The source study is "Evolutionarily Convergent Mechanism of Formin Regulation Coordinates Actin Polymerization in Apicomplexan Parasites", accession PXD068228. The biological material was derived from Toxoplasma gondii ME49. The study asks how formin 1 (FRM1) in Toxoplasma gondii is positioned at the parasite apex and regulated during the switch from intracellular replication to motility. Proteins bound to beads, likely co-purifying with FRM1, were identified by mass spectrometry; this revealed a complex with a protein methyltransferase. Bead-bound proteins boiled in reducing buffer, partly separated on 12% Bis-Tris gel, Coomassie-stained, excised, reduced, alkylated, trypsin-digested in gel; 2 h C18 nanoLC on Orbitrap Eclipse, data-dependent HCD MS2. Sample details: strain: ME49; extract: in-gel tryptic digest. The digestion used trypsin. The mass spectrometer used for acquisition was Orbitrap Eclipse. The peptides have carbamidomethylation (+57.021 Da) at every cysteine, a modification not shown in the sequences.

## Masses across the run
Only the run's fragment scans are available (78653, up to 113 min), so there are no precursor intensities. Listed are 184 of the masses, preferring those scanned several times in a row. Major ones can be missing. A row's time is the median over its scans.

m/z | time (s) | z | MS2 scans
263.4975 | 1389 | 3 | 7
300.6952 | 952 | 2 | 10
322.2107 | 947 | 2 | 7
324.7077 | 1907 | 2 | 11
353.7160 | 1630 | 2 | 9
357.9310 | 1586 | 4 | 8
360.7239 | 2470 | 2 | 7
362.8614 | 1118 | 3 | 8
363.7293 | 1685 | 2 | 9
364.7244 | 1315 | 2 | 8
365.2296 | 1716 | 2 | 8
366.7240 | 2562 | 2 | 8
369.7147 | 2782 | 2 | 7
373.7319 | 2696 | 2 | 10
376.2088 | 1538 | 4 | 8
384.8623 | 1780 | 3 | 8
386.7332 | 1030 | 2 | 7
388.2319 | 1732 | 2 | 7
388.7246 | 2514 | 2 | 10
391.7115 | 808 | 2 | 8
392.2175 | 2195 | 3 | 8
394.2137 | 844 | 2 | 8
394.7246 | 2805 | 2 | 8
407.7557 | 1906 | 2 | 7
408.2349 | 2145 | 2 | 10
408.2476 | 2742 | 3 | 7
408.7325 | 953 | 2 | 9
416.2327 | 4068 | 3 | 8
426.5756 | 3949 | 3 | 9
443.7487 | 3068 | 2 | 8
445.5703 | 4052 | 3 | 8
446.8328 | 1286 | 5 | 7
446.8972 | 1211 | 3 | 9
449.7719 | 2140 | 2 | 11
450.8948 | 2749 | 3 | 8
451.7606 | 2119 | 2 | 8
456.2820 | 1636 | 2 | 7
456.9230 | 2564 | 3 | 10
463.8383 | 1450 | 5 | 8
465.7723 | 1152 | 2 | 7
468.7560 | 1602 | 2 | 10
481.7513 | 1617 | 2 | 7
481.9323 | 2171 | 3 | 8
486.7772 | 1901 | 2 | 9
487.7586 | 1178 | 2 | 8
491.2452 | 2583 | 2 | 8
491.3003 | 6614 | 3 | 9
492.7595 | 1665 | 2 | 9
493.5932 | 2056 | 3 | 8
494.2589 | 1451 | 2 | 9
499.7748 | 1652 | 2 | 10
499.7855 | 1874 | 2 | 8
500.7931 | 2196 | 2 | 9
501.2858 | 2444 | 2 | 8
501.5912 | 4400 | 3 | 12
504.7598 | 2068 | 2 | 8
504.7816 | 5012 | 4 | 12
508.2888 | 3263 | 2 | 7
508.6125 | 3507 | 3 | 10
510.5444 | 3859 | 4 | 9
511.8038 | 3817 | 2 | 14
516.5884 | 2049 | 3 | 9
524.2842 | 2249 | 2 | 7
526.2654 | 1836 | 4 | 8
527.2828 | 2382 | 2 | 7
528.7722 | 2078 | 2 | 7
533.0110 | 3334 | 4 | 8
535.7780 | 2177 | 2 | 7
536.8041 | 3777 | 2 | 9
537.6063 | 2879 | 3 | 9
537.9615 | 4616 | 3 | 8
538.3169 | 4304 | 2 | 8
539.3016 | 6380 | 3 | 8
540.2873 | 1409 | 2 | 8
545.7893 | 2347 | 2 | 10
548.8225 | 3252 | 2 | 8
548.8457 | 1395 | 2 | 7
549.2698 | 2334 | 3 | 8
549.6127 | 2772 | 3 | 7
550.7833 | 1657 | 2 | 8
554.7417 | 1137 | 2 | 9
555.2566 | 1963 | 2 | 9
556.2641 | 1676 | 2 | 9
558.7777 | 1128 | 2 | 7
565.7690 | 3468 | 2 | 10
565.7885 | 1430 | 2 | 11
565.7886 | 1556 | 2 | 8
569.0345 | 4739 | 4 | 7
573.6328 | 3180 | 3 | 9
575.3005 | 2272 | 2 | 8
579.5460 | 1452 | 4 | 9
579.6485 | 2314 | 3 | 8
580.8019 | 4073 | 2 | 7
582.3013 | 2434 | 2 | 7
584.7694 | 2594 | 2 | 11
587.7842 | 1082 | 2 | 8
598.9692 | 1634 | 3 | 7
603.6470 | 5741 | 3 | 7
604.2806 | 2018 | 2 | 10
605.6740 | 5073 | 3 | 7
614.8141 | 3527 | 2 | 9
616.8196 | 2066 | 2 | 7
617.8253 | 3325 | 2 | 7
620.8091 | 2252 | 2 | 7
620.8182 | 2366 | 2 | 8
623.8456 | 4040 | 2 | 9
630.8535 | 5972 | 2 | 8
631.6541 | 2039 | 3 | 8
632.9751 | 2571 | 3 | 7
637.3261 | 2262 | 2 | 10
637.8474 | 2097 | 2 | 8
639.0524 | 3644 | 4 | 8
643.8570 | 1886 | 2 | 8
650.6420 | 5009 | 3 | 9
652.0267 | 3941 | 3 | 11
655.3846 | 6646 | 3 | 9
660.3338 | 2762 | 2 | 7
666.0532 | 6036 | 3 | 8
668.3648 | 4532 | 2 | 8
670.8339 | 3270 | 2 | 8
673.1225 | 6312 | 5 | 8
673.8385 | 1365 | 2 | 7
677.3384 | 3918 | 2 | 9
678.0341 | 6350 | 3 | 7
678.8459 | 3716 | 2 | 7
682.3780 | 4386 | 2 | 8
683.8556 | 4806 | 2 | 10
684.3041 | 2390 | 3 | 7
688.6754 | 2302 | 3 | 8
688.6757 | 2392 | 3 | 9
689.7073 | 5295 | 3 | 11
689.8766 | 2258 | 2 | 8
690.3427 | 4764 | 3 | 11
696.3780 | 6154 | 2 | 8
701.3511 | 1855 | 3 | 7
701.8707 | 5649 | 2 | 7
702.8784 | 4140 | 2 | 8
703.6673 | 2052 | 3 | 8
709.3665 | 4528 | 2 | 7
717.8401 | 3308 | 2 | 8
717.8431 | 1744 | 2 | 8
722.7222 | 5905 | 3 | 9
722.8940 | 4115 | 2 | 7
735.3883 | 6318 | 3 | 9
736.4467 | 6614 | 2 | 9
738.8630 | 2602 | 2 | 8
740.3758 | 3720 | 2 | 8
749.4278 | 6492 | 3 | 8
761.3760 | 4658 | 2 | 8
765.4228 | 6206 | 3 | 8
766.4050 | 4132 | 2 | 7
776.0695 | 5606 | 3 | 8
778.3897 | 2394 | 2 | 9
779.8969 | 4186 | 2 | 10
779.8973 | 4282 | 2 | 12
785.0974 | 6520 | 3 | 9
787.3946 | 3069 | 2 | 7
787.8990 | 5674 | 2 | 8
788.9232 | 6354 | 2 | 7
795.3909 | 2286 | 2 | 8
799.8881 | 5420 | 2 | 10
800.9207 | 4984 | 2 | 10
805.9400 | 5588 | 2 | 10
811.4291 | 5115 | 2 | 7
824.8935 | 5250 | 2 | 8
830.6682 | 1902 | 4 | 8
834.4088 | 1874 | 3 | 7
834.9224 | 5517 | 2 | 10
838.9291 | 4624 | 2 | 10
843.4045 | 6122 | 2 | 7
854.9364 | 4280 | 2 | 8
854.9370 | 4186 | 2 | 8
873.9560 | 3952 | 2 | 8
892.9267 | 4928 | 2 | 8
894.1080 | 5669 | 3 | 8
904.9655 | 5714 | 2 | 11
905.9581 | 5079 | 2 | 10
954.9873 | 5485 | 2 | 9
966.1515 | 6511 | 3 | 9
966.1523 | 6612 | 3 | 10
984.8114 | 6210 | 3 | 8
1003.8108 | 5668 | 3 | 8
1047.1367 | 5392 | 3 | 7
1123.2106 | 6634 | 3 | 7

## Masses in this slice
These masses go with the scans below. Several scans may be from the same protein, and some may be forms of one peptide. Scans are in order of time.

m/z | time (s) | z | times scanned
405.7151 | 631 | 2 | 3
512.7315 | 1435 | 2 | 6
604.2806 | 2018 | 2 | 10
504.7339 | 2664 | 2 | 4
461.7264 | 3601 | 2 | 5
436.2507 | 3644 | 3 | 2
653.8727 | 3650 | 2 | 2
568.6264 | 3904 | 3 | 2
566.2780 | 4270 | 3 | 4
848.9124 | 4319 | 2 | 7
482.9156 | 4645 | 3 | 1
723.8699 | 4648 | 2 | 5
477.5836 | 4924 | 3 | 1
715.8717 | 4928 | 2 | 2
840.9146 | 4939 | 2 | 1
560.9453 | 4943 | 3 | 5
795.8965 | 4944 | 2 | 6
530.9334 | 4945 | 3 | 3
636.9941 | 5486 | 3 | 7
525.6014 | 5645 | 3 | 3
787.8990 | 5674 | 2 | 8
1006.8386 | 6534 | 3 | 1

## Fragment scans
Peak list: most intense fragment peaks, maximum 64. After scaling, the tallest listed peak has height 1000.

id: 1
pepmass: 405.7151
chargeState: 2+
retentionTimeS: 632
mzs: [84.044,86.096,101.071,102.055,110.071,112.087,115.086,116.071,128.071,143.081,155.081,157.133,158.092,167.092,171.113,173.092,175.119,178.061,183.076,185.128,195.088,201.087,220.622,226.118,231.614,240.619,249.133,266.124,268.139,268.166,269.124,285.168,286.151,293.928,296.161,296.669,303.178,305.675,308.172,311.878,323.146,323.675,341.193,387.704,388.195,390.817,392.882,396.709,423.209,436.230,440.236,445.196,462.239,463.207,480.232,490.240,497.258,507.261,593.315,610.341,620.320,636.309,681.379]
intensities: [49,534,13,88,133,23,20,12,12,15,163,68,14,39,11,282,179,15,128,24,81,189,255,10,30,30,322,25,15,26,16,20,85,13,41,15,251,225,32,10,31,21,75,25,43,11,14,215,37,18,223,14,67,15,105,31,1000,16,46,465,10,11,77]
Best candidate: EALGHQR
How sure: 99%
Protein: Dense granule protein GRA12 (GRA12, S8GHD8)
Assignments:
* 175.119 = y1
* 303.178 = y2
* 440.236 = y3
* 497.258 = y4
* 249.133 = y4^2+
* 610.341 = y5
* 305.675 = y5^2+
* 681.379 = y6
* 341.193 = y6^2+
* 201.087 = b2
* 636.309 = b6
* 158.092 = y1-NH3
* 285.168 = y2-H2O
* 286.151 = y2-NH3
* 423.209 = y3-NH3
* 480.232 = y4-NH3
* 240.619 = y4-NH3^2+
* 593.315 = y5-NH3
* 183.076 = b2-H2O
* 296.161 = b3-H2O
* 490.240 = b5-H2O
* 102.055 = a1
* 173.092 = a2
* 396.709 = precursor-H2O^2+
* 157.133 = int(AL-CO)
* 167.092 = int(GH-CO)
* 171.113 = int(LG)
* 185.128 = int(AL)
* 195.088 = int(GH)
* 266.124 = int(HQ)
* 308.172 = int(LGH)
* 323.146 = int(GHQ)
* 436.230 = int(LGHQ)
* 84.044 = imm. E-H2O
* 86.096 = imm. L/I
* 101.071 = imm. Q
* 110.071 = imm. H
* 112.087 = imm. R-NH3

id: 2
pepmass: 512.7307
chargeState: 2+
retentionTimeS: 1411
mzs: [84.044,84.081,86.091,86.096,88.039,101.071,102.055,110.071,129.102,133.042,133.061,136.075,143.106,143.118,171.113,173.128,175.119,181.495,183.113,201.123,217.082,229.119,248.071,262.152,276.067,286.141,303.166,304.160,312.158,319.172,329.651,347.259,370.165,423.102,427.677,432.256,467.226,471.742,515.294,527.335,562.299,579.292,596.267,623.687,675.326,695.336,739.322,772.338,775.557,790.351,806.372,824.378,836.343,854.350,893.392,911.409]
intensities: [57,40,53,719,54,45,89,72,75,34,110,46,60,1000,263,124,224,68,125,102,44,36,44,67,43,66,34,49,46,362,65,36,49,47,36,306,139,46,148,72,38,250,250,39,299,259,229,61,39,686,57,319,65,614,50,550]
Best candidate: GLDCM[Oxidation]LGSR
How sure: 99%
Protein: Dense granule protein GRA12 (GRA12, S8GHD8)
Assignments:
* 175.119 = y1
* 262.152 = y2
* 319.172 = y3
* 432.256 = y4
* 579.292 = y5
* 739.322 = y6
* 370.165 = y6^2+
* 854.350 = y7
* 427.677 = y7^2+
* 171.113 = b2
* 286.141 = b3
* 515.294 = y5-CH4SO
* 675.326 = y6-CH4SO
* 790.351 = y7-CH4SO
* 836.343 = y7-H2O
* 143.118 = a2
* 201.123 = int(LD-CO)
* 229.119 = int(LD)
* 248.071 = int(DC-CO)
* 276.067 = int(DC)
* 423.102 = int(DCM[Oxidation])
* 86.096 = imm. L/I
* 88.039 = imm. D
* 133.042 = imm. C(cam)

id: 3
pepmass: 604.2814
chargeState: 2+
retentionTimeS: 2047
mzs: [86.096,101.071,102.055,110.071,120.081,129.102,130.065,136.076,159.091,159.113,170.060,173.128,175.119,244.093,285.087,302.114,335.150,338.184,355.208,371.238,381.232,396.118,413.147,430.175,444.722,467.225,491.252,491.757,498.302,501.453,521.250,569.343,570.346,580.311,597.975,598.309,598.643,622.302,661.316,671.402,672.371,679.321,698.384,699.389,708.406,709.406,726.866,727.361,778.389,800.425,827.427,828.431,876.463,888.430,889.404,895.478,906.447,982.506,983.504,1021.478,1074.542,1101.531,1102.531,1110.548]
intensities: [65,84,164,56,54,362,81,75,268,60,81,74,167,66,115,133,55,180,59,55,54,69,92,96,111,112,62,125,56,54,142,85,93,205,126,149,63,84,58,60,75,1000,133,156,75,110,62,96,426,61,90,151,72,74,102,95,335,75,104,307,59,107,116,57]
Best candidate: WDQVGTSVCR
How sure: 99%
Protein: Dense granule protein GRA12 (GRA12, S8GHD8)
Assignments:
* 175.119 = y1
* 335.150 = y2
* 521.250 = y4
* 622.302 = y5
* 679.321 = y6
* 778.389 = y7
* 906.447 = y8
* 1021.478 = y9
* 302.114 = b2
* 430.175 = b3
* 661.316 = y6-H2O
* 888.430 = y8-H2O
* 444.722 = y8-H2O^2+
* 413.147 = b3-NH3
* 244.093 = int(DQ)
* 101.071 = imm. Q
* 159.091 = imm. W
Looks chimeric with: RLEVAEESGEKIEYR, charge 3, m/z 603.31; its peaks: y2 338.184, y3 467.225, b4 498.302, b5 569.343, y4 580.311, b6 698.384, y5 708.406, b7 827.427, y9 1110.548

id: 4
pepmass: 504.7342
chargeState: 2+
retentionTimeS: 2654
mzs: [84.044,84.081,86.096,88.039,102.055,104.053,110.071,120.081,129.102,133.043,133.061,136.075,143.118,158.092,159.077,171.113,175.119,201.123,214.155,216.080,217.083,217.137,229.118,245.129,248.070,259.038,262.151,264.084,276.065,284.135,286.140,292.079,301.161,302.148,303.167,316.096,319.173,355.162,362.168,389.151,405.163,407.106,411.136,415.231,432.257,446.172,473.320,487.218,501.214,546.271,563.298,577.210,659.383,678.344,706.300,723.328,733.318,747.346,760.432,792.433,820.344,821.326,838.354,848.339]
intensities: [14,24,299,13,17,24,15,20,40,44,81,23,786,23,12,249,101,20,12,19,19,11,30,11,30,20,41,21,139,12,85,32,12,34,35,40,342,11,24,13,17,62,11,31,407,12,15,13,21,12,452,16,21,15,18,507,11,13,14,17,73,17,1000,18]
Compared with scan 2, the neutral mass is about 15.99 Da lighter. Shared peaks include that scan's b2, b3, y1, y2, y3 and y4. Moved by the same mass, divided by the ion's charge: that scan's y5 to 563.298, y6 to 723.328, y6^2+ to 362.168, y7 to 838.354.
Best candidate: GLDCMLGSR
How sure: 99%
Protein: Dense granule protein GRA12 (GRA12, S8GHD8)
Assignments:
* 175.119 = y1
* 262.151 = y2
* 319.173 = y3
* 432.257 = y4
* 563.298 = y5
* 723.328 = y6
* 362.168 = y6^2+
* 838.354 = y7
* 171.113 = b2
* 286.140 = b3
* 446.172 = b4
* 577.210 = b5
* 158.092 = y1-NH3
* 301.161 = y3-H2O
* 302.148 = y3-NH3
* 415.231 = y4-NH3
* 546.271 = y5-NH3
* 706.300 = y6-NH3
* 820.344 = y7-H2O
* 821.326 = y7-NH3
* 143.118 = a2
* 201.123 = int(LD-CO)
* 229.118 = int(LD)
* 248.070 = int(DC-CO)
* 264.084 = int(CM-CO)
* 276.065 = int(DC)
* 292.079 = int(CM)
* 389.151 = int(LDC)
* 405.163 = int(CML)
* 407.106 = int(DCM)
* 86.096 = imm. L/I
* 88.039 = imm. D
* 104.053 = imm. M
* 133.043 = imm. C(cam)

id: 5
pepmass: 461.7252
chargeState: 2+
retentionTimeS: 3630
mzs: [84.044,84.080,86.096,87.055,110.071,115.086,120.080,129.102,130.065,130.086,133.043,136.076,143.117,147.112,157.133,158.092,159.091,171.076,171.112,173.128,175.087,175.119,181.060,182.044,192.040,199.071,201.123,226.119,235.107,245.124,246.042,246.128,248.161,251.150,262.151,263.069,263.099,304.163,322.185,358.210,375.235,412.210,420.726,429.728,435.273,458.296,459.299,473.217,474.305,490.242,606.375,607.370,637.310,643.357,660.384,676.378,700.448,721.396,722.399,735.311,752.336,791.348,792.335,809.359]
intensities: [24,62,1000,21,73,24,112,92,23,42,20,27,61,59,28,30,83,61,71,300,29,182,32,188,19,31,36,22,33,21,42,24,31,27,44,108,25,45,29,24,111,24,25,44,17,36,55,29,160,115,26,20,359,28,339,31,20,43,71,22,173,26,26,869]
Best candidate: IGDFWER
How sure: 99%
Protein: Dense granule protein GRA12 (GRA12, S8GHD8)
Assignments:
* 175.119 = y1
* 304.163 = y2
* 490.242 = y3
* 637.310 = y4
* 752.336 = y5
* 809.359 = y6
* 171.112 = b2
* 158.092 = y1-NH3
* 473.217 = y3-NH3
* 735.311 = y5-NH3
* 791.348 = y6-H2O
* 792.335 = y6-NH3
* 143.117 = a2
* 84.044 = imm. E-H2O
* 86.096 = imm. L/I
* 120.080 = imm. F
* 159.091 = imm. W

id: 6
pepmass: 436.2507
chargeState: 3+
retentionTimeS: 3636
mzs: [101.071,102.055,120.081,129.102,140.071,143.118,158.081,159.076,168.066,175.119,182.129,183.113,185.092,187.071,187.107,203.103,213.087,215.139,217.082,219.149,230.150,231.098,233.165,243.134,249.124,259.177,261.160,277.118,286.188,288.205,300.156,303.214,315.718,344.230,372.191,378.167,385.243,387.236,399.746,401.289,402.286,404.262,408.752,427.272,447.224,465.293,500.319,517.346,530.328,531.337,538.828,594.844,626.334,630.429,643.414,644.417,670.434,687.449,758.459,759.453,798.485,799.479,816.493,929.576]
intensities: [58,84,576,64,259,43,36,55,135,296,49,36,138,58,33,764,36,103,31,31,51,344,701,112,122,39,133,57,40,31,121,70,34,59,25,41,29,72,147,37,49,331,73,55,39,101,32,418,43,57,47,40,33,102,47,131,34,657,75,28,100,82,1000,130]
Best candidate: TEFIEGIITKR
How sure: 99%
Protein: Dense granule protein GRA12 (GRA12, S8GHD8)
Assignments:
* 175.119 = y1
* 303.214 = y2
* 404.262 = y3
* 517.346 = y4
* 259.177 = y4^2+
* 630.429 = y5
* 315.718 = y5^2+
* 687.449 = y6
* 344.230 = y6^2+
* 816.493 = y7
* 408.752 = y7^2+
* 929.576 = y8
* 465.293 = y8^2+
* 538.828 = y9^2+
* 231.098 = b2
* 378.167 = b3
* 286.188 = y2-NH3
* 387.236 = y3-NH3
* 500.319 = y4-NH3
* 798.485 = y7-H2O
* 399.746 = y7-H2O^2+
* 213.087 = b2-H2O
* 203.103 = a2
* 159.076 = int(EG-CO)
* 187.071 = int(EG)
* 215.139 = int(IT)
* 230.150 = int(TK)
* 233.165 = int(FI-CO)
* 243.134 = int(IE)
* 249.124 = int(EF-CO)
* 261.160 = int(FI)
* 277.118 = int(EF)
* 300.156 = int(IEG)
* 385.243 = int(GIIT)
* 447.224 = int(FIEG)
* 102.055 = imm. E
* 120.081 = imm. F

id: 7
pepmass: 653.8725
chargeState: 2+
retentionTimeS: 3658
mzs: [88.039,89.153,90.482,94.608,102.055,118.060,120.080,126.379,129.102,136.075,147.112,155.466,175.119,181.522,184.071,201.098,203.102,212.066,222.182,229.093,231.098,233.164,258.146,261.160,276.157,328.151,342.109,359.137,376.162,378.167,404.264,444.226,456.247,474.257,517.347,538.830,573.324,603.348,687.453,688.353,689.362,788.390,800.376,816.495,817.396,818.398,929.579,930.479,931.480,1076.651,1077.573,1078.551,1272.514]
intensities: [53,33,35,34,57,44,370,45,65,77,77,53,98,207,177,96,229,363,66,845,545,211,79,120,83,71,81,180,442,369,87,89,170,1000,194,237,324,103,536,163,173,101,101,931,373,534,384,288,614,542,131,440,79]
Same neutral mass as scan 6, at another charge and at about the same time. Recurring here: that scan's b3, y1, y3, y4, y6, y7, y8 and y9^2+.
Best candidate: TEFIEGIITKR
How sure: 99%
Protein: Dense granule protein GRA12 (GRA12, S8GHD8)
Assignments:
* 175.119 = y1
* 404.264 = y3
* 517.347 = y4
* 687.453 = y6
* 816.495 = y7
* 929.579 = y8
* 1076.651 = y9
* 538.830 = y9^2+
* 603.348 = y10^2+
* 231.098 = b2
* 378.167 = b3
* 203.102 = a2
* 102.055 = imm. E
* 120.080 = imm. F
Looks chimeric with: NNFLEDVPTEK, charge 2, m/z 653.32; its peaks: y1 147.112, b2 229.093, y2 276.157, b3 376.162, y4 474.257, y5 573.324, y6 688.353, y7 817.396, y8 930.479

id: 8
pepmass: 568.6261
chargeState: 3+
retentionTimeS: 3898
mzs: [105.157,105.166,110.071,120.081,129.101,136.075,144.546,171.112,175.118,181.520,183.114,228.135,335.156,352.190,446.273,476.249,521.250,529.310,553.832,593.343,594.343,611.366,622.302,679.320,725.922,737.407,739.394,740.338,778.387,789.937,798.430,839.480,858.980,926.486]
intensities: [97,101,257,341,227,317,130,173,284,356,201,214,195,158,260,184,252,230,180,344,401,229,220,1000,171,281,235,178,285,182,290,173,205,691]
Against scan 3, the neutral mass is about 496.31 Da heavier. Recurring here: that scan's y1, y2, y4, y5, y6 and y7. Shifted by that mass: scan 3's b2 to 798.430 (b6 here), b3 to 926.486 (b7 here).
Best candidate: LNLRWDQVGTSVCR
How sure: 99%
Protein: Dense granule protein GRA12 (GRA12, S8GHD8)
Assignments:
* 175.118 = y1
* 335.156 = y2
* 521.250 = y4
* 622.302 = y5
* 679.320 = y6
* 778.387 = y7
* 228.135 = b2
* 798.430 = b6
* 926.486 = b7

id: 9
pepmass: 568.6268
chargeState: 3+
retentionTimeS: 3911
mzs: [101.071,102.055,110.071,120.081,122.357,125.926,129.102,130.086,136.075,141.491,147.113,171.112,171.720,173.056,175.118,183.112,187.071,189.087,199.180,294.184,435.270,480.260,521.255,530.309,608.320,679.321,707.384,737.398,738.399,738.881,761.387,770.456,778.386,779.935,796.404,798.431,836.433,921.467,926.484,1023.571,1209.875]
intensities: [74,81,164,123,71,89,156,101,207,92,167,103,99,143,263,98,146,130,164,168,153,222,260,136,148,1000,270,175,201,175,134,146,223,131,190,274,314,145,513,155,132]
Same precursor as scan 8 and at about the same time. Recurring here: scan 8's b6, b7, y1, y4, y6 and y7.
Best candidate: LNLRWDQVGTSVCR
How sure: 90%
Protein: Dense granule protein GRA12 (GRA12, S8GHD8)
Assignments:
* 175.118 = y1
* 521.255 = y4
* 679.321 = y6
* 778.386 = y7
* 738.881 = y12^2+
* 798.431 = b6
* 926.484 = b7
* 101.071 = imm. Q

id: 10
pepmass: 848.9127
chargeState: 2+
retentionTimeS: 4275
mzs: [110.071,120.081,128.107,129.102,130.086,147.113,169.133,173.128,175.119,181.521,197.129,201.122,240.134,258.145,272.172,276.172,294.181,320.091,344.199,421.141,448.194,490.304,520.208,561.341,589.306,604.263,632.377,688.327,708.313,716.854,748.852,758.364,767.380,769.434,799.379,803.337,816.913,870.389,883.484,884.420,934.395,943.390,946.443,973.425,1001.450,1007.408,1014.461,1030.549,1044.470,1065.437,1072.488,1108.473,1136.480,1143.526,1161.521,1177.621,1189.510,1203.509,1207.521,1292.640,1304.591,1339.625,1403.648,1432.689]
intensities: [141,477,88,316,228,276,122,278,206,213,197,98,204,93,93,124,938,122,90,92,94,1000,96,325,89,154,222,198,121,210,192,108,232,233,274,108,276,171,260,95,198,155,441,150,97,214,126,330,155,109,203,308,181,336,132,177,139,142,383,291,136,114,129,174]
Best candidate: VTGM[Oxidation]DFFNHAAPVFK
How sure: 99%
Protein: Dense granule protein GRA12 (GRA12, S8GHD8)
Assignments:
* 147.113 = y1
* 294.181 = y2
* 490.304 = y4
* 561.341 = y5
* 632.377 = y6
* 769.434 = y7
* 883.484 = y8
* 1030.549 = y9
* 1177.621 = y10
* 589.306 = y10^2+
* 1292.640 = y11
* 748.852 = y13^2+
* 799.379 = y14^2+
* 201.122 = b2
* 258.145 = b3
* 520.208 = b5
* 1065.437 = b9
* 1136.480 = b10
* 1207.521 = b11
* 604.263 = b11^2+
* 1304.591 = b12
* 1403.648 = b13
* 129.102 = y1-H2O
* 130.086 = y1-NH3
* 276.172 = y2-H2O
* 716.854 = y13-CH4SO^2+
* 767.380 = y14-CH4SO^2+
* 240.134 = b3-H2O
* 1001.450 = b9-CH4SO
* 1072.488 = b10-CH4SO
* 1143.526 = b11-CH4SO
* 1189.510 = b11-H2O
* 173.128 = a2
* 816.913 = precursor-CH4SO^2+
* 169.133 = int(PV-CO)
* 197.129 = int(PV)
* 320.091 = int(GM[Oxidation]D)
* 344.199 = int(PVF)
* 421.141 = int(TGM[Oxidation]D)
* 110.071 = imm. H
* 120.081 = imm. F

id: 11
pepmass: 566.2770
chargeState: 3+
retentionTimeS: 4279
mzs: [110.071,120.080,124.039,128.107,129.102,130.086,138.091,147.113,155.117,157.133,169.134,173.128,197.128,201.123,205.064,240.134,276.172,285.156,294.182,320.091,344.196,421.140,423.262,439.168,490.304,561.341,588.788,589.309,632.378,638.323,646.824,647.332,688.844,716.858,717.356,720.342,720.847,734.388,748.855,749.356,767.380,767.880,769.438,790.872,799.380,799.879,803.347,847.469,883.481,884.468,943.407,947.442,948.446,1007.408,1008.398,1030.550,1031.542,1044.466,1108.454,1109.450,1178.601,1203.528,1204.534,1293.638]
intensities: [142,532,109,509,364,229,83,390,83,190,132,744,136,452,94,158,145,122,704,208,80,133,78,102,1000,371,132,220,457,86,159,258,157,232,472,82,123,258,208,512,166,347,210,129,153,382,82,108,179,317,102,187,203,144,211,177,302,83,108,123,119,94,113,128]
The same neutral mass as scan 10, at another charge and at about the same time. Shared peaks include that scan's y5, y6, y7, y8, y9, y10^2+, y13^2+ and y14^2+.
Best candidate: VTGM[Oxidation]DFFNHAAPVFK
How sure: 99%
Protein: Dense granule protein GRA12 (GRA12, S8GHD8)
Assignments:
* 147.113 = y1
* 294.182 = y2
* 197.128 = y3^2+
* 490.304 = y4
* 561.341 = y5
* 632.378 = y6
* 769.438 = y7
* 883.481 = y8
* 1030.550 = y9
* 589.309 = y10^2+
* 646.824 = y11^2+
* 720.342 = y12^2+
* 748.855 = y13^2+
* 799.380 = y14^2+
* 201.123 = b2
* 129.102 = y1-H2O
* 130.086 = y1-NH3
* 276.172 = y2-H2O
* 716.858 = y13-CH4SO^2+
* 767.380 = y14-CH4SO^2+
* 790.872 = y14-NH3^2+
* 240.134 = b3-H2O
* 173.128 = a2
* 205.064 = int(GM[Oxidation])
* 320.091 = int(GM[Oxidation]D)
* 344.196 = int(PVF)
* 421.140 = int(TGM[Oxidation]D)
* 110.071 = imm. H
* 120.080 = imm. F
* 720.847 = y12^2+ isotope

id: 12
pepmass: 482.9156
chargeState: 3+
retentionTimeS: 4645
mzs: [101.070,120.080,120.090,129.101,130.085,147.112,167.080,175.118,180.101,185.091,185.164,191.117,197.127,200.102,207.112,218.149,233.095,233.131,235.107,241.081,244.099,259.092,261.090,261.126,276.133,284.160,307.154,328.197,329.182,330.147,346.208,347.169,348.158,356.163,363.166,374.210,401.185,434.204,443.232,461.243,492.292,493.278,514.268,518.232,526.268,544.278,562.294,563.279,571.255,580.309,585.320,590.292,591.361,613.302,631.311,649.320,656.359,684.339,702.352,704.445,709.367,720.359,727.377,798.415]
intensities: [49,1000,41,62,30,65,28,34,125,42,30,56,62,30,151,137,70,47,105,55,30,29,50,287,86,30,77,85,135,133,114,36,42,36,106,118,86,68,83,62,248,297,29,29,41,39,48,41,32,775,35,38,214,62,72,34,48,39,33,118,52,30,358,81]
Best candidate: LM[Oxidation]LSTSAFSFQAK
How sure: 99%
Protein: Dense granule protein GRA12 (GRA12, S8GHD8)
Assignments:
* 147.112 = y1
* 218.149 = y2
* 346.208 = y3
* 493.278 = y4
* 580.309 = y5
* 727.377 = y6
* 798.415 = y7
* 443.232 = y8^2+
* 261.126 = b2
* 374.210 = b3
* 461.243 = b4
* 562.294 = b5
* 649.320 = b6
* 720.359 = b7
* 129.101 = y1-H2O
* 130.085 = y1-NH3
* 328.197 = y3-H2O
* 329.182 = y3-NH3
* 563.279 = y5-NH3
* 709.367 = y6-H2O
* 197.127 = b2-CH4SO
* 544.278 = b5-H2O
* 585.320 = b6-CH4SO
* 631.311 = b6-H2O
* 656.359 = b7-CH4SO
* 702.352 = b7-H2O
* 233.131 = a2
* 200.102 = int(QA)
* 207.112 = int(FS-CO)
* 235.107 = int(FS)
* 276.133 = int(FQ)
* 330.147 = int(M[Oxidation]LS-H2O)
* 347.169 = int(FQA)
* 348.158 = int(M[Oxidation]LS)
* 363.166 = int(SFQ)
* 434.204 = int(SFQA)
* 101.070 = imm. Q
* 120.080 = imm. F

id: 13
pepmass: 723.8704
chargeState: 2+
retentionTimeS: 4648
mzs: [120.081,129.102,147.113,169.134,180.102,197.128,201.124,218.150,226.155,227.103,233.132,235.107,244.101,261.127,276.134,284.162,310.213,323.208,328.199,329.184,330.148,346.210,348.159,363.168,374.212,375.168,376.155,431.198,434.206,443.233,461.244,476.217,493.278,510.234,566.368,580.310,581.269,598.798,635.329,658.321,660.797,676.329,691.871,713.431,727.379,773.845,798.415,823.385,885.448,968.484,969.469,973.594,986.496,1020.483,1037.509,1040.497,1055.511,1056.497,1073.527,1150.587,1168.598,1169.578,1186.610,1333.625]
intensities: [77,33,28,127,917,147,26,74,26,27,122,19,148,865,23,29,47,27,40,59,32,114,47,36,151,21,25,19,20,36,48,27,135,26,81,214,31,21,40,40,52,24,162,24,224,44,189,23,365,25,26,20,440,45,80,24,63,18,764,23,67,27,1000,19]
The same neutral mass as scan 12, at another charge and at about the same time. Shared peaks include scan 12's b4, y1, y2, y3, y4, y5, y6 and y7.
Best candidate: LM[Oxidation]LSTSAFSFQAK
How sure: 99%
Protein: Dense granule protein GRA12 (GRA12, S8GHD8)
Assignments:
* 147.113 = y1
* 218.150 = y2
* 346.210 = y3
* 493.278 = y4
* 580.310 = y5
* 727.379 = y6
* 798.415 = y7
* 885.448 = y8
* 986.496 = y9
* 1073.527 = y10
* 1186.610 = y11
* 261.127 = b2
* 374.212 = b3
* 461.244 = b4
* 129.102 = y1-H2O
* 201.124 = y2-NH3
* 328.199 = y3-H2O
* 329.184 = y3-NH3
* 968.484 = y9-H2O
* 969.469 = y9-NH3
* 1055.511 = y10-H2O
* 1056.497 = y10-NH3
* 1168.598 = y11-H2O
* 1169.578 = y11-NH3
* 658.321 = y12-H2O^2+
* 197.128 = b2-CH4SO
* 310.213 = b3-CH4SO
* 233.132 = a2
* 691.871 = precursor-CH4SO^2+
* 235.107 = int(FS)
* 276.134 = int(FQ)
* 330.148 = int(M[Oxidation]LS-H2O)
* 348.159 = int(M[Oxidation]LS)
* 363.168 = int(SFQ)
* 434.206 = int(SFQA)
* 510.234 = int(FSFQ)
* 120.081 = imm. F

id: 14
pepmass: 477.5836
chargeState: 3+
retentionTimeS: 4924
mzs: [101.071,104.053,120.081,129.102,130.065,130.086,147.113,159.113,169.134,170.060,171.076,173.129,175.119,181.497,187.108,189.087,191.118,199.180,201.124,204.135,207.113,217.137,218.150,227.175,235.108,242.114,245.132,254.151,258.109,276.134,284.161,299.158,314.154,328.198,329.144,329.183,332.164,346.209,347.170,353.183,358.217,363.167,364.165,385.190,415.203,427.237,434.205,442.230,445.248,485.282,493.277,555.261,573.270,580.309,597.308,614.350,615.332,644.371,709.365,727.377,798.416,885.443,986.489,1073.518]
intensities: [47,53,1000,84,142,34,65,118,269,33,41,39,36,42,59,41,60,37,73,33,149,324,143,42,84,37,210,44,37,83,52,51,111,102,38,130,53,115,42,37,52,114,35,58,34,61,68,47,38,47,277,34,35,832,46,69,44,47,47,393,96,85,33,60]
Relative to scan 12, this peptide measures about 16.00 Da lighter. Recurring here: that scan's y1, y2, y3, y4, y5, y6 and y7. Moved by the same mass: scan 12's b2 to 245.132, b3 to 358.217, b4 to 445.248.
Best candidate: LMLSTSAFSFQAK
How sure: 99%
Protein: Dense granule protein GRA12 (GRA12, S8GHD8)
Assignments:
* 147.113 = y1
* 218.150 = y2
* 346.209 = y3
* 493.277 = y4
* 580.309 = y5
* 727.377 = y6
* 798.416 = y7
* 885.443 = y8
* 986.489 = y9
* 1073.518 = y10
* 245.132 = b2
* 358.217 = b3
* 445.248 = b4
* 129.102 = y1-H2O
* 130.086 = y1-NH3
* 201.124 = y2-NH3
* 328.198 = y3-H2O
* 329.183 = y3-NH3
* 709.365 = y6-H2O
* 427.237 = b4-H2O
* 217.137 = a2
* 171.076 = int(ST-H2O)
* 189.087 = int(ST)
* 207.113 = int(FS-CO)
* 235.108 = int(FS)
* 276.134 = int(FQ)
* 314.154 = int(MLS-H2O)
* 332.164 = int(MLS)
* 347.170 = int(FQA)
* 363.167 = int(SFQ)
* 434.205 = int(SFQA)
* 101.071 = imm. Q
* 104.053 = imm. M
* 120.081 = imm. F

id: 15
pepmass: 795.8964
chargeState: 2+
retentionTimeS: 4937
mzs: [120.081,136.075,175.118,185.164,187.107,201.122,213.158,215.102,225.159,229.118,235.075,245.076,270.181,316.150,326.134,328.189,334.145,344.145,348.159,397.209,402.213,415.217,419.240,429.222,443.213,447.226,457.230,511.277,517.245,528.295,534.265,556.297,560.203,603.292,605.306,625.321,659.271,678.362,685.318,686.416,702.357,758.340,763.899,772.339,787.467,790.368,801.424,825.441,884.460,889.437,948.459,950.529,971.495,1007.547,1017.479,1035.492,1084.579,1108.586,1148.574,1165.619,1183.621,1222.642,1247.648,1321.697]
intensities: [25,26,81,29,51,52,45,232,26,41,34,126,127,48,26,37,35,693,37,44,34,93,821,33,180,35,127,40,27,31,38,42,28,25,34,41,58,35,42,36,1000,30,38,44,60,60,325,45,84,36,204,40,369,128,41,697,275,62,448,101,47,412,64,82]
Best candidate: VDEVLSM[Oxidation]VPADPFR
How sure: 99%
Protein: Dense granule protein GRA12 (GRA12, S8GHD8)
Assignments:
* 175.118 = y1
* 419.240 = y3
* 534.265 = y4
* 605.306 = y5
* 702.357 = y6
* 801.424 = y7
* 948.459 = y8
* 1035.492 = y9
* 1148.574 = y10
* 1247.648 = y11
* 215.102 = b2
* 344.145 = b3
* 443.213 = b4
* 556.297 = b5
* 790.368 = b7
* 889.437 = b8
* 402.213 = y3-NH3
* 517.245 = y4-NH3
* 884.460 = y8-CH4SO
* 971.495 = y9-CH4SO
* 1017.479 = y9-H2O
* 1084.579 = y10-CH4SO
* 326.134 = b3-H2O
* 625.321 = b6-H2O
* 825.441 = b8-CH4SO
* 187.107 = a2
* 316.150 = a3
* 415.217 = a4
* 763.899 = precursor-CH4SO^2+
* 185.164 = int(VL-CO)
* 201.122 = int(LS)
* 213.158 = int(VL)
* 229.118 = int(EV)
* 235.075 = int(SM[Oxidation])
* 245.076 = int(DE)
* 334.145 = int(SM[Oxidation]V)
* 348.159 = int(LSM[Oxidation])
* 447.226 = int(VLSM[Oxidation])
* 457.230 = int(DEVL)
* 120.081 = imm. F

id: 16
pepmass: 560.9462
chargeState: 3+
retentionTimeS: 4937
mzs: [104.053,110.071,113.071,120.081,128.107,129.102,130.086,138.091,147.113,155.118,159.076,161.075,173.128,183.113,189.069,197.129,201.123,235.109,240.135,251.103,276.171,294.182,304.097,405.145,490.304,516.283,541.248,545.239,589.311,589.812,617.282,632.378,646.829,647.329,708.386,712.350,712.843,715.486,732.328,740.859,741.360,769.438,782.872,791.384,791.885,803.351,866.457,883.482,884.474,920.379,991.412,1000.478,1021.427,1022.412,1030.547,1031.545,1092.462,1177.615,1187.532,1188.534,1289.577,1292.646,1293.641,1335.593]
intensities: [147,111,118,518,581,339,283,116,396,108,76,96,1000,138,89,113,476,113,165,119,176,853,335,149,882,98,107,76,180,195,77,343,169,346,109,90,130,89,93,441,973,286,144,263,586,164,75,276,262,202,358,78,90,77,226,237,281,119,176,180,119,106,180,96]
Against scan 11, this peptide measures about 15.99 Da lighter. Shared peaks include that scan's y3^2+, y4, y6, y7, y8, y9, y10^2+ and y11^2+. Moved by the same mass, divided by the ion's charge: that scan's y12^2+ to 712.350, y13^2+ to 740.859, y14^2+ to 791.384.
Best candidate: VTGMDFFNHAAPVFK
How sure: 99%
Protein: Dense granule protein GRA12 (GRA12, S8GHD8)
Assignments:
* 147.113 = y1
* 294.182 = y2
* 197.129 = y3^2+
* 490.304 = y4
* 632.378 = y6
* 769.438 = y7
* 883.482 = y8
* 1030.547 = y9
* 1177.615 = y10
* 589.311 = y10^2+
* 1292.646 = y11
* 646.829 = y11^2+
* 712.350 = y12^2+
* 740.859 = y13^2+
* 791.384 = y14^2+
* 201.123 = b2
* 129.102 = y1-H2O
* 130.086 = y1-NH3
* 276.171 = y2-H2O
* 866.457 = y8-NH3
* 782.872 = y14-NH3^2+
* 183.113 = b2-H2O
* 240.135 = b3-H2O
* 173.128 = a2
* 159.076 = int(TG)
* 161.075 = int(GM-CO)
* 189.069 = int(GM)
* 304.097 = int(GMD)
* 405.145 = int(TGMD)
* 104.053 = imm. M
* 110.071 = imm. H
* 120.081 = imm. F
* 589.812 = y10^2+ isotope
* 1031.545 = y9 isotope

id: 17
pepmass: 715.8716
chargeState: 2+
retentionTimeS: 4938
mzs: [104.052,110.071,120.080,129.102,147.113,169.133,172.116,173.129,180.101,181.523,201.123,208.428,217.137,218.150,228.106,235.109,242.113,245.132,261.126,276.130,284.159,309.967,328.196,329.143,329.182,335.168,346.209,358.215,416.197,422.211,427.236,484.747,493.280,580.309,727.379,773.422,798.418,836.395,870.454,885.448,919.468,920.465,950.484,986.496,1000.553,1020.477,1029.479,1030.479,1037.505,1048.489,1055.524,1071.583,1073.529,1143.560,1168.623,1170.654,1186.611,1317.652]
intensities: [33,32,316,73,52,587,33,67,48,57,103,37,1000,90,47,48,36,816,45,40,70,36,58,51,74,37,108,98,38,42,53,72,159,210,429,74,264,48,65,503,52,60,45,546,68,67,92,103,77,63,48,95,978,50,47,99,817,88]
The same neutral mass as scan 14, in a different charge state and at about the same time. The peaks in common include scan 14's y3, y4, y5, y6, y7, y8, y9 and y10.
Best candidate: LMLSTSAFSFQAK
How sure: 99%
Protein: Dense granule protein GRA12 (GRA12, S8GHD8)
Assignments:
* 147.113 = y1
* 218.150 = y2
* 346.209 = y3
* 493.280 = y4
* 580.309 = y5
* 727.379 = y6
* 798.418 = y7
* 885.448 = y8
* 986.496 = y9
* 1073.529 = y10
* 1186.611 = y11
* 1317.652 = y12
* 245.132 = b2
* 358.215 = b3
* 129.102 = y1-H2O
* 201.123 = y2-NH3
* 328.196 = y3-H2O
* 329.182 = y3-NH3
* 484.747 = y9-H2O^2+
* 1055.524 = y10-H2O
* 427.236 = b4-H2O
* 217.137 = a2
* 235.109 = int(FS)
* 104.052 = imm. M
* 120.080 = imm. F

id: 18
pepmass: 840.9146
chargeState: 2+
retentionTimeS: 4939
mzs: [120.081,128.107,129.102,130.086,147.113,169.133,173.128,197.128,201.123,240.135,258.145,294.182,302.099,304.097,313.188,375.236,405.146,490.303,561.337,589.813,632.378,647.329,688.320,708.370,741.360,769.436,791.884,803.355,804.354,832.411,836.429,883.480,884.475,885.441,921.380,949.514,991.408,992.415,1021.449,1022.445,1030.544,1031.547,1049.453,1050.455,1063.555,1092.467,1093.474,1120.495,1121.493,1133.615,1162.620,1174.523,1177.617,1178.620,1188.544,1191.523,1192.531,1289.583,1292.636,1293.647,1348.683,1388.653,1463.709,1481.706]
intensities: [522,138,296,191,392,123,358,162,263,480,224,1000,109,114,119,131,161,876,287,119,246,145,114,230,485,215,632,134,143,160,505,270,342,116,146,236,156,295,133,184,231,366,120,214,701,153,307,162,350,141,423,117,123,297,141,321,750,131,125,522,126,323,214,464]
The same neutral mass as scan 16, in a different charge state and at about the same time. The peaks in common include scan 16's y2, y4, y6, y7, y8, y9, y10 and y11.
Best candidate: VTGMDFFNHAAPVFK
How sure: 99%
Protein: Dense granule protein GRA12 (GRA12, S8GHD8)
Assignments:
* 147.113 = y1
* 294.182 = y2
* 490.303 = y4
* 561.337 = y5
* 632.378 = y6
* 769.436 = y7
* 883.480 = y8
* 1030.544 = y9
* 1177.617 = y10
* 1292.636 = y11
* 201.123 = b2
* 258.145 = b3
* 1049.453 = b9
* 1120.495 = b10
* 1191.523 = b11
* 129.102 = y1-H2O
* 130.086 = y1-NH3
* 240.135 = b3-H2O
* 173.128 = a2
* 304.097 = int(GMD)
* 405.146 = int(TGMD)
* 120.081 = imm. F
Looks chimeric with: FADGEVNIQFADSLR, charge 2, m/z 841.41; its peaks: y3 375.236, y6 708.370, y7 836.429, y8 949.514, y9 1063.555, y10 1162.620, y12 1348.683, y13 1463.709

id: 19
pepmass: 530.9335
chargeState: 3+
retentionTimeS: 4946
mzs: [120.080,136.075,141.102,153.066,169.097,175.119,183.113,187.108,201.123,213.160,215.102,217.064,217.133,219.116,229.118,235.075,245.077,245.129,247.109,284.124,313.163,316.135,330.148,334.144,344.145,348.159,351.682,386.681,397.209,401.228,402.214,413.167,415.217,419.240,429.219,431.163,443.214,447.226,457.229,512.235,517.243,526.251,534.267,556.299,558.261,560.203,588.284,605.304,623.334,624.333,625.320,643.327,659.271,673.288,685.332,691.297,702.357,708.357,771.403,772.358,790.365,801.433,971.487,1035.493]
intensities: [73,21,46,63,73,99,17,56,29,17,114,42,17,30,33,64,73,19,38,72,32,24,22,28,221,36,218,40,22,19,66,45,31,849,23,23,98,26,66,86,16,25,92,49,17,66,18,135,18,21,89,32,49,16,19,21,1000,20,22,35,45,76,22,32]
The same neutral mass as scan 15, at another charge and at about the same time. Shared peaks include scan 15's b7, y1, y3, y4, y5, y6, y7 and y9.
Best candidate: VDEVLSM[Oxidation]VPADPFR
How sure: 99%
Protein: Dense granule protein GRA12 (GRA12, S8GHD8)
Assignments:
* 175.119 = y1
* 419.240 = y3
* 534.267 = y4
* 605.304 = y5
* 702.357 = y6
* 351.682 = y6^2+
* 801.433 = y7
* 1035.493 = y9
* 215.102 = b2
* 344.145 = b3
* 443.214 = b4
* 556.299 = b5
* 643.327 = b6
* 790.365 = b7
* 401.228 = y3-H2O
* 402.214 = y3-NH3
* 517.243 = y4-NH3
* 685.332 = y6-NH3
* 625.320 = b6-H2O
* 772.358 = b7-H2O
* 187.108 = a2
* 415.217 = a4
* 141.102 = int(PA-CO)
* 169.097 = int(PA)
* 183.113 = int(LS-H2O)
* 201.123 = int(LS)
* 213.160 = int(VL)
* 217.064 = int(SM[Oxidation]-H2O)
* 217.133 = int(PF-CO)
* 219.116 = int(M[Oxidation]V-CO)
* 229.118 = int(EV)
* 235.075 = int(SM[Oxidation])
* 245.077 = int(DE)
* 245.129 = int(PF)
* 247.109 = int(M[Oxidation]V)
* 284.124 = int(PAD)
* 316.135 = int(SM[Oxidation]V-H2O)
* 330.148 = int(LSM[Oxidation]-H2O)
* 334.144 = int(SM[Oxidation]V)
* 348.159 = int(LSM[Oxidation])
* 447.226 = int(VLSM[Oxidation])
* 457.229 = int(DEVL)
* 120.080 = imm. F

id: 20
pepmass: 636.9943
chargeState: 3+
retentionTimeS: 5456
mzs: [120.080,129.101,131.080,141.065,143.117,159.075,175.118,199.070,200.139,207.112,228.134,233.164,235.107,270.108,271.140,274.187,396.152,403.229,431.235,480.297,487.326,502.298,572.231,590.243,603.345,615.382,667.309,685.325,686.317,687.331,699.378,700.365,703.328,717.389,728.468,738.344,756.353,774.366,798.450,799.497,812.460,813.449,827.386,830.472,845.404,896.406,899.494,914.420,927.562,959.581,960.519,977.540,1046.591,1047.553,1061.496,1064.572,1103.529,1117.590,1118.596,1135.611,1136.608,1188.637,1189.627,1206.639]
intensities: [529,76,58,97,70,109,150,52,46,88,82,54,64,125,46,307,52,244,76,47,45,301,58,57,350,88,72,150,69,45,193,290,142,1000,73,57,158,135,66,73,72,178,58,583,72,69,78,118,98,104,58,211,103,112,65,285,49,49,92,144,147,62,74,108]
Best candidate: ASETGSGLAASFLNTVEVR
How sure: 99%
Protein: Dense granule protein GRA12 (GRA12, S8GHD8)
Assignments:
* 175.118 = y1
* 274.187 = y2
* 403.229 = y3
* 502.298 = y4
* 603.345 = y5
* 717.389 = y6
* 830.472 = y7
* 977.540 = y8
* 1064.572 = y9
* 1135.611 = y10
* 1206.639 = y11
* 159.075 = b2
* 590.243 = b7
* 703.328 = b8
* 774.366 = b9
* 845.404 = b10
* 699.378 = y6-H2O
* 700.365 = y6-NH3
* 812.460 = y7-H2O
* 813.449 = y7-NH3
* 960.519 = y8-NH3
* 1047.553 = y9-NH3
* 1117.590 = y10-H2O
* 1188.637 = y11-H2O
* 1189.627 = y11-NH3
* 141.065 = b2-H2O
* 270.108 = b3-H2O
* 572.231 = b7-H2O
* 756.353 = b9-H2O
* 827.386 = b10-H2O
* 914.420 = b11-H2O
* 1061.496 = b12-H2O
* 131.080 = a2
* 200.139 = int(LN-CO)
* 207.112 = int(SF-CO)
* 228.134 = int(LN)
* 235.107 = int(SF)
* 120.080 = imm. F
* 1136.608 = y10 isotope

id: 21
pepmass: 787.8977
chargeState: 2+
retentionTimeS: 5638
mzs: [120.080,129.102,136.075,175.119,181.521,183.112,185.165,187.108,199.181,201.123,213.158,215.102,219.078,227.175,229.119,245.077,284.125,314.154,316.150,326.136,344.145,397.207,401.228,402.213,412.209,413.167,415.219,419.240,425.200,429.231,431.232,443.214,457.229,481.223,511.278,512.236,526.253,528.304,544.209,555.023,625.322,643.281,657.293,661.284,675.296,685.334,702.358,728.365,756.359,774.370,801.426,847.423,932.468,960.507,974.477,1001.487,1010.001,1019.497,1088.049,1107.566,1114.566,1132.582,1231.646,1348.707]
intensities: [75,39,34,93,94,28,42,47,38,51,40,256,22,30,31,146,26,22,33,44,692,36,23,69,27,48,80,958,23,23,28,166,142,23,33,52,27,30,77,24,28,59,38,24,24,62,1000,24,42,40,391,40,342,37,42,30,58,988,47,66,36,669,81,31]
Compared with scan 15, this peptide measures about 16.00 Da lighter. The peaks in common include that scan's b2, b3, b4, y1, y3, y6 and y7. Moved by the same mass: scan 15's b7 to 774.370, y8 to 932.468, y9 to 1019.497, y10 to 1132.582, y11 to 1231.646.
Best candidate: VDEVLSMVPADPFR
How sure: 99%
Protein: Dense granule protein GRA12 (GRA12, S8GHD8)
Assignments:
* 175.119 = y1
* 419.240 = y3
* 702.358 = y6
* 801.426 = y7
* 932.468 = y8
* 1019.497 = y9
* 1132.582 = y10
* 1231.646 = y11
* 215.102 = b2
* 344.145 = b3
* 443.214 = b4
* 774.370 = b7
* 401.228 = y3-H2O
* 402.213 = y3-NH3
* 685.334 = y6-NH3
* 1001.487 = y9-H2O
* 1114.566 = y10-H2O
* 326.136 = b3-H2O
* 425.200 = b4-H2O
* 625.322 = b6-H2O
* 756.359 = b7-H2O
* 187.108 = a2
* 316.150 = a3
* 415.219 = a4
* 183.112 = int(LS-H2O)
* 185.165 = int(VL-CO)
* 201.123 = int(LS)
* 213.158 = int(VL)
* 219.078 = int(SM)
* 229.119 = int(EV)
* 245.077 = int(DE)
* 284.125 = int(PAD)
* 429.231 = int(EVLS)
* 431.232 = int(VLSM)
* 457.229 = int(DEVL)
* 120.080 = imm. F

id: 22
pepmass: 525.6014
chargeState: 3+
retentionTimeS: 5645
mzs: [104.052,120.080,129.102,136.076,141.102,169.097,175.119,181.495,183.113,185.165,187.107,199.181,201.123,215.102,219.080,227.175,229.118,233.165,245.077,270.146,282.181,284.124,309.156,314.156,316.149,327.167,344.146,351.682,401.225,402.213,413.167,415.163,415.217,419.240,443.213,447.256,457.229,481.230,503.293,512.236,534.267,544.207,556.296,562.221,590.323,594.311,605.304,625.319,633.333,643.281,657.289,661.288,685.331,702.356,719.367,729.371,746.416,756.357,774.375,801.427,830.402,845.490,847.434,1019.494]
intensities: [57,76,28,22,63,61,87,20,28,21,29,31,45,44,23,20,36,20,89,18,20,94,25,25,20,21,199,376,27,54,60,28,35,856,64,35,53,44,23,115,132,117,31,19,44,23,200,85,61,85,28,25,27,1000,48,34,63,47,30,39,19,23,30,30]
Same neutral mass as scan 21, in a different charge state and at about the same time. The peaks in common include scan 21's b3, b4, b7, y1, y3, y6, y7 and y9.
Best candidate: VDEVLSMVPADPFR
How sure: 99%
Protein: Dense granule protein GRA12 (GRA12, S8GHD8)
Assignments:
* 175.119 = y1
* 419.240 = y3
* 534.267 = y4
* 605.304 = y5
* 702.356 = y6
* 351.682 = y6^2+
* 801.427 = y7
* 1019.494 = y9
* 215.102 = b2
* 344.146 = b3
* 443.213 = b4
* 556.296 = b5
* 774.375 = b7
* 402.213 = y3-NH3
* 685.331 = y6-NH3
* 625.319 = b6-H2O
* 756.357 = b7-H2O
* 187.107 = a2
* 316.149 = a3
* 415.217 = a4
* 141.102 = int(PA-CO)
* 169.097 = int(PA)
* 183.113 = int(LS-H2O)
* 201.123 = int(LS)
* 219.080 = int(SM)
* 229.118 = int(EV)
* 245.077 = int(DE)
* 284.124 = int(PAD)
* 457.229 = int(DEVL)
* 104.052 = imm. M
* 120.080 = imm. F

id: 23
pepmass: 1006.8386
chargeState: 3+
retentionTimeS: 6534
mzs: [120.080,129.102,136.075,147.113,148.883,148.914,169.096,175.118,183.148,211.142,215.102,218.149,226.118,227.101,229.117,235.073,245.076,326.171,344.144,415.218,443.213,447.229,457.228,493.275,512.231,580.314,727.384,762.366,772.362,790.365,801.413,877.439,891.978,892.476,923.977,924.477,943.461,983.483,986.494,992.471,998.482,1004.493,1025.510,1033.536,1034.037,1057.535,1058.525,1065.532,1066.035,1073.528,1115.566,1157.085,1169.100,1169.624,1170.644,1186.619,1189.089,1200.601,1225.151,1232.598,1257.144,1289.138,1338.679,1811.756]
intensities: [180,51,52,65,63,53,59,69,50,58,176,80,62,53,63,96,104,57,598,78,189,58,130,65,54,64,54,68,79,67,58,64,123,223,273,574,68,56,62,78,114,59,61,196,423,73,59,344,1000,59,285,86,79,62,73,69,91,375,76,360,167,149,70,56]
Compared with scan 19, this peptide measures about 1427.72 Da heavier. The peaks in common include scan 19's b2, b3, b4 and b7. Moved by the same mass, divided by the ion's charge: that scan's y6^2+ to 1065.532 (y19^2+ here).
Best candidate: VDEVLSM[Oxidation]VPADPFRLM[Oxidation]LSTSAFSFQAK
How sure: 99%
Protein: Dense granule protein GRA12 (GRA12, S8GHD8)
Assignments:
* 147.113 = y1
* 218.149 = y2
* 493.275 = y4
* 580.314 = y5
* 727.384 = y6
* 1073.528 = y10
* 1186.619 = y11
* 923.977 = y16^2+
* 1065.532 = y19^2+
* 215.102 = b2
* 344.144 = b3
* 443.213 = b4
* 790.365 = b7
* 986.494 = b9
* 1057.535 = b10
* 129.102 = y1-H2O
* 891.978 = y16-CH4SO^2+
* 1033.536 = y19-CH4SO^2+
* 772.362 = b7-H2O
* 1058.525 = b19-H2O^2+
* 415.218 = a4
* 762.366 = a7
* 447.229 = int(VLSM[Oxidation])
* 457.228 = int(DEVL)
* 120.080 = imm. F
* 892.476 = y16-CH4SO^2+ isotope
* 924.477 = y16^2+ isotope
* 1034.037 = y19-CH4SO^2+ isotope

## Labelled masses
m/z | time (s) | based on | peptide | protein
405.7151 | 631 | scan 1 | EALGHQR | GRA12
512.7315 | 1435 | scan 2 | GLDCM[Oxidation]LGSR | GRA12
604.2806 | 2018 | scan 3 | WDQVGTSVCR | GRA12
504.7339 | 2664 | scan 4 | GLDCMLGSR | GRA12
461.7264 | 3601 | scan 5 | IGDFWER | GRA12
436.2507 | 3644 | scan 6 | TEFIEGIITKR | GRA12
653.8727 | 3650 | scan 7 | TEFIEGIITKR | GRA12
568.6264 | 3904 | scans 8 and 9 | LNLRWDQVGTSVCR | GRA12
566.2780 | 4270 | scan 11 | VTGM[Oxidation]DFFNHAAPVFK | GRA12
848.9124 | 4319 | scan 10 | VTGM[Oxidation]DFFNHAAPVFK | GRA12
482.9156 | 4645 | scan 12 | LM[Oxidation]LSTSAFSFQAK | GRA12
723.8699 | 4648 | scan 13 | LM[Oxidation]LSTSAFSFQAK | GRA12
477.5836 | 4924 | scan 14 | LMLSTSAFSFQAK | GRA12
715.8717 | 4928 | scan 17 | LMLSTSAFSFQAK | GRA12
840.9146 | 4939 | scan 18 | VTGMDFFNHAAPVFK | GRA12
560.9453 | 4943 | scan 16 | VTGMDFFNHAAPVFK | GRA12
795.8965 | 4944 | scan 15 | VDEVLSM[Oxidation]VPADPFR | GRA12
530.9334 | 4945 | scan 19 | VDEVLSM[Oxidation]VPADPFR | GRA12
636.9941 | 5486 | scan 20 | ASETGSGLAASFLNTVEVR | GRA12
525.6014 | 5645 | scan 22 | VDEVLSMVPADPFR | GRA12
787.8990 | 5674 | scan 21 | VDEVLSMVPADPFR | GRA12
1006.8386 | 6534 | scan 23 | VDEVLSM[Oxidation]VPADPFRLM[Oxidation]LSTSAFSFQAK | GRA12

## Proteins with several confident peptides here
- Scans 1, 2, 3, 4, 5, 6, 7, 8, 9, 10, 11, 12, 13, 14, 15, 16, 17, 18, 19, 20, 21, 22 and 23: 11 peptides of Dense granule protein GRA12 (GRA12, S8GHD8). These scans cover residues 245-308 and 314-358 of its 436 residues.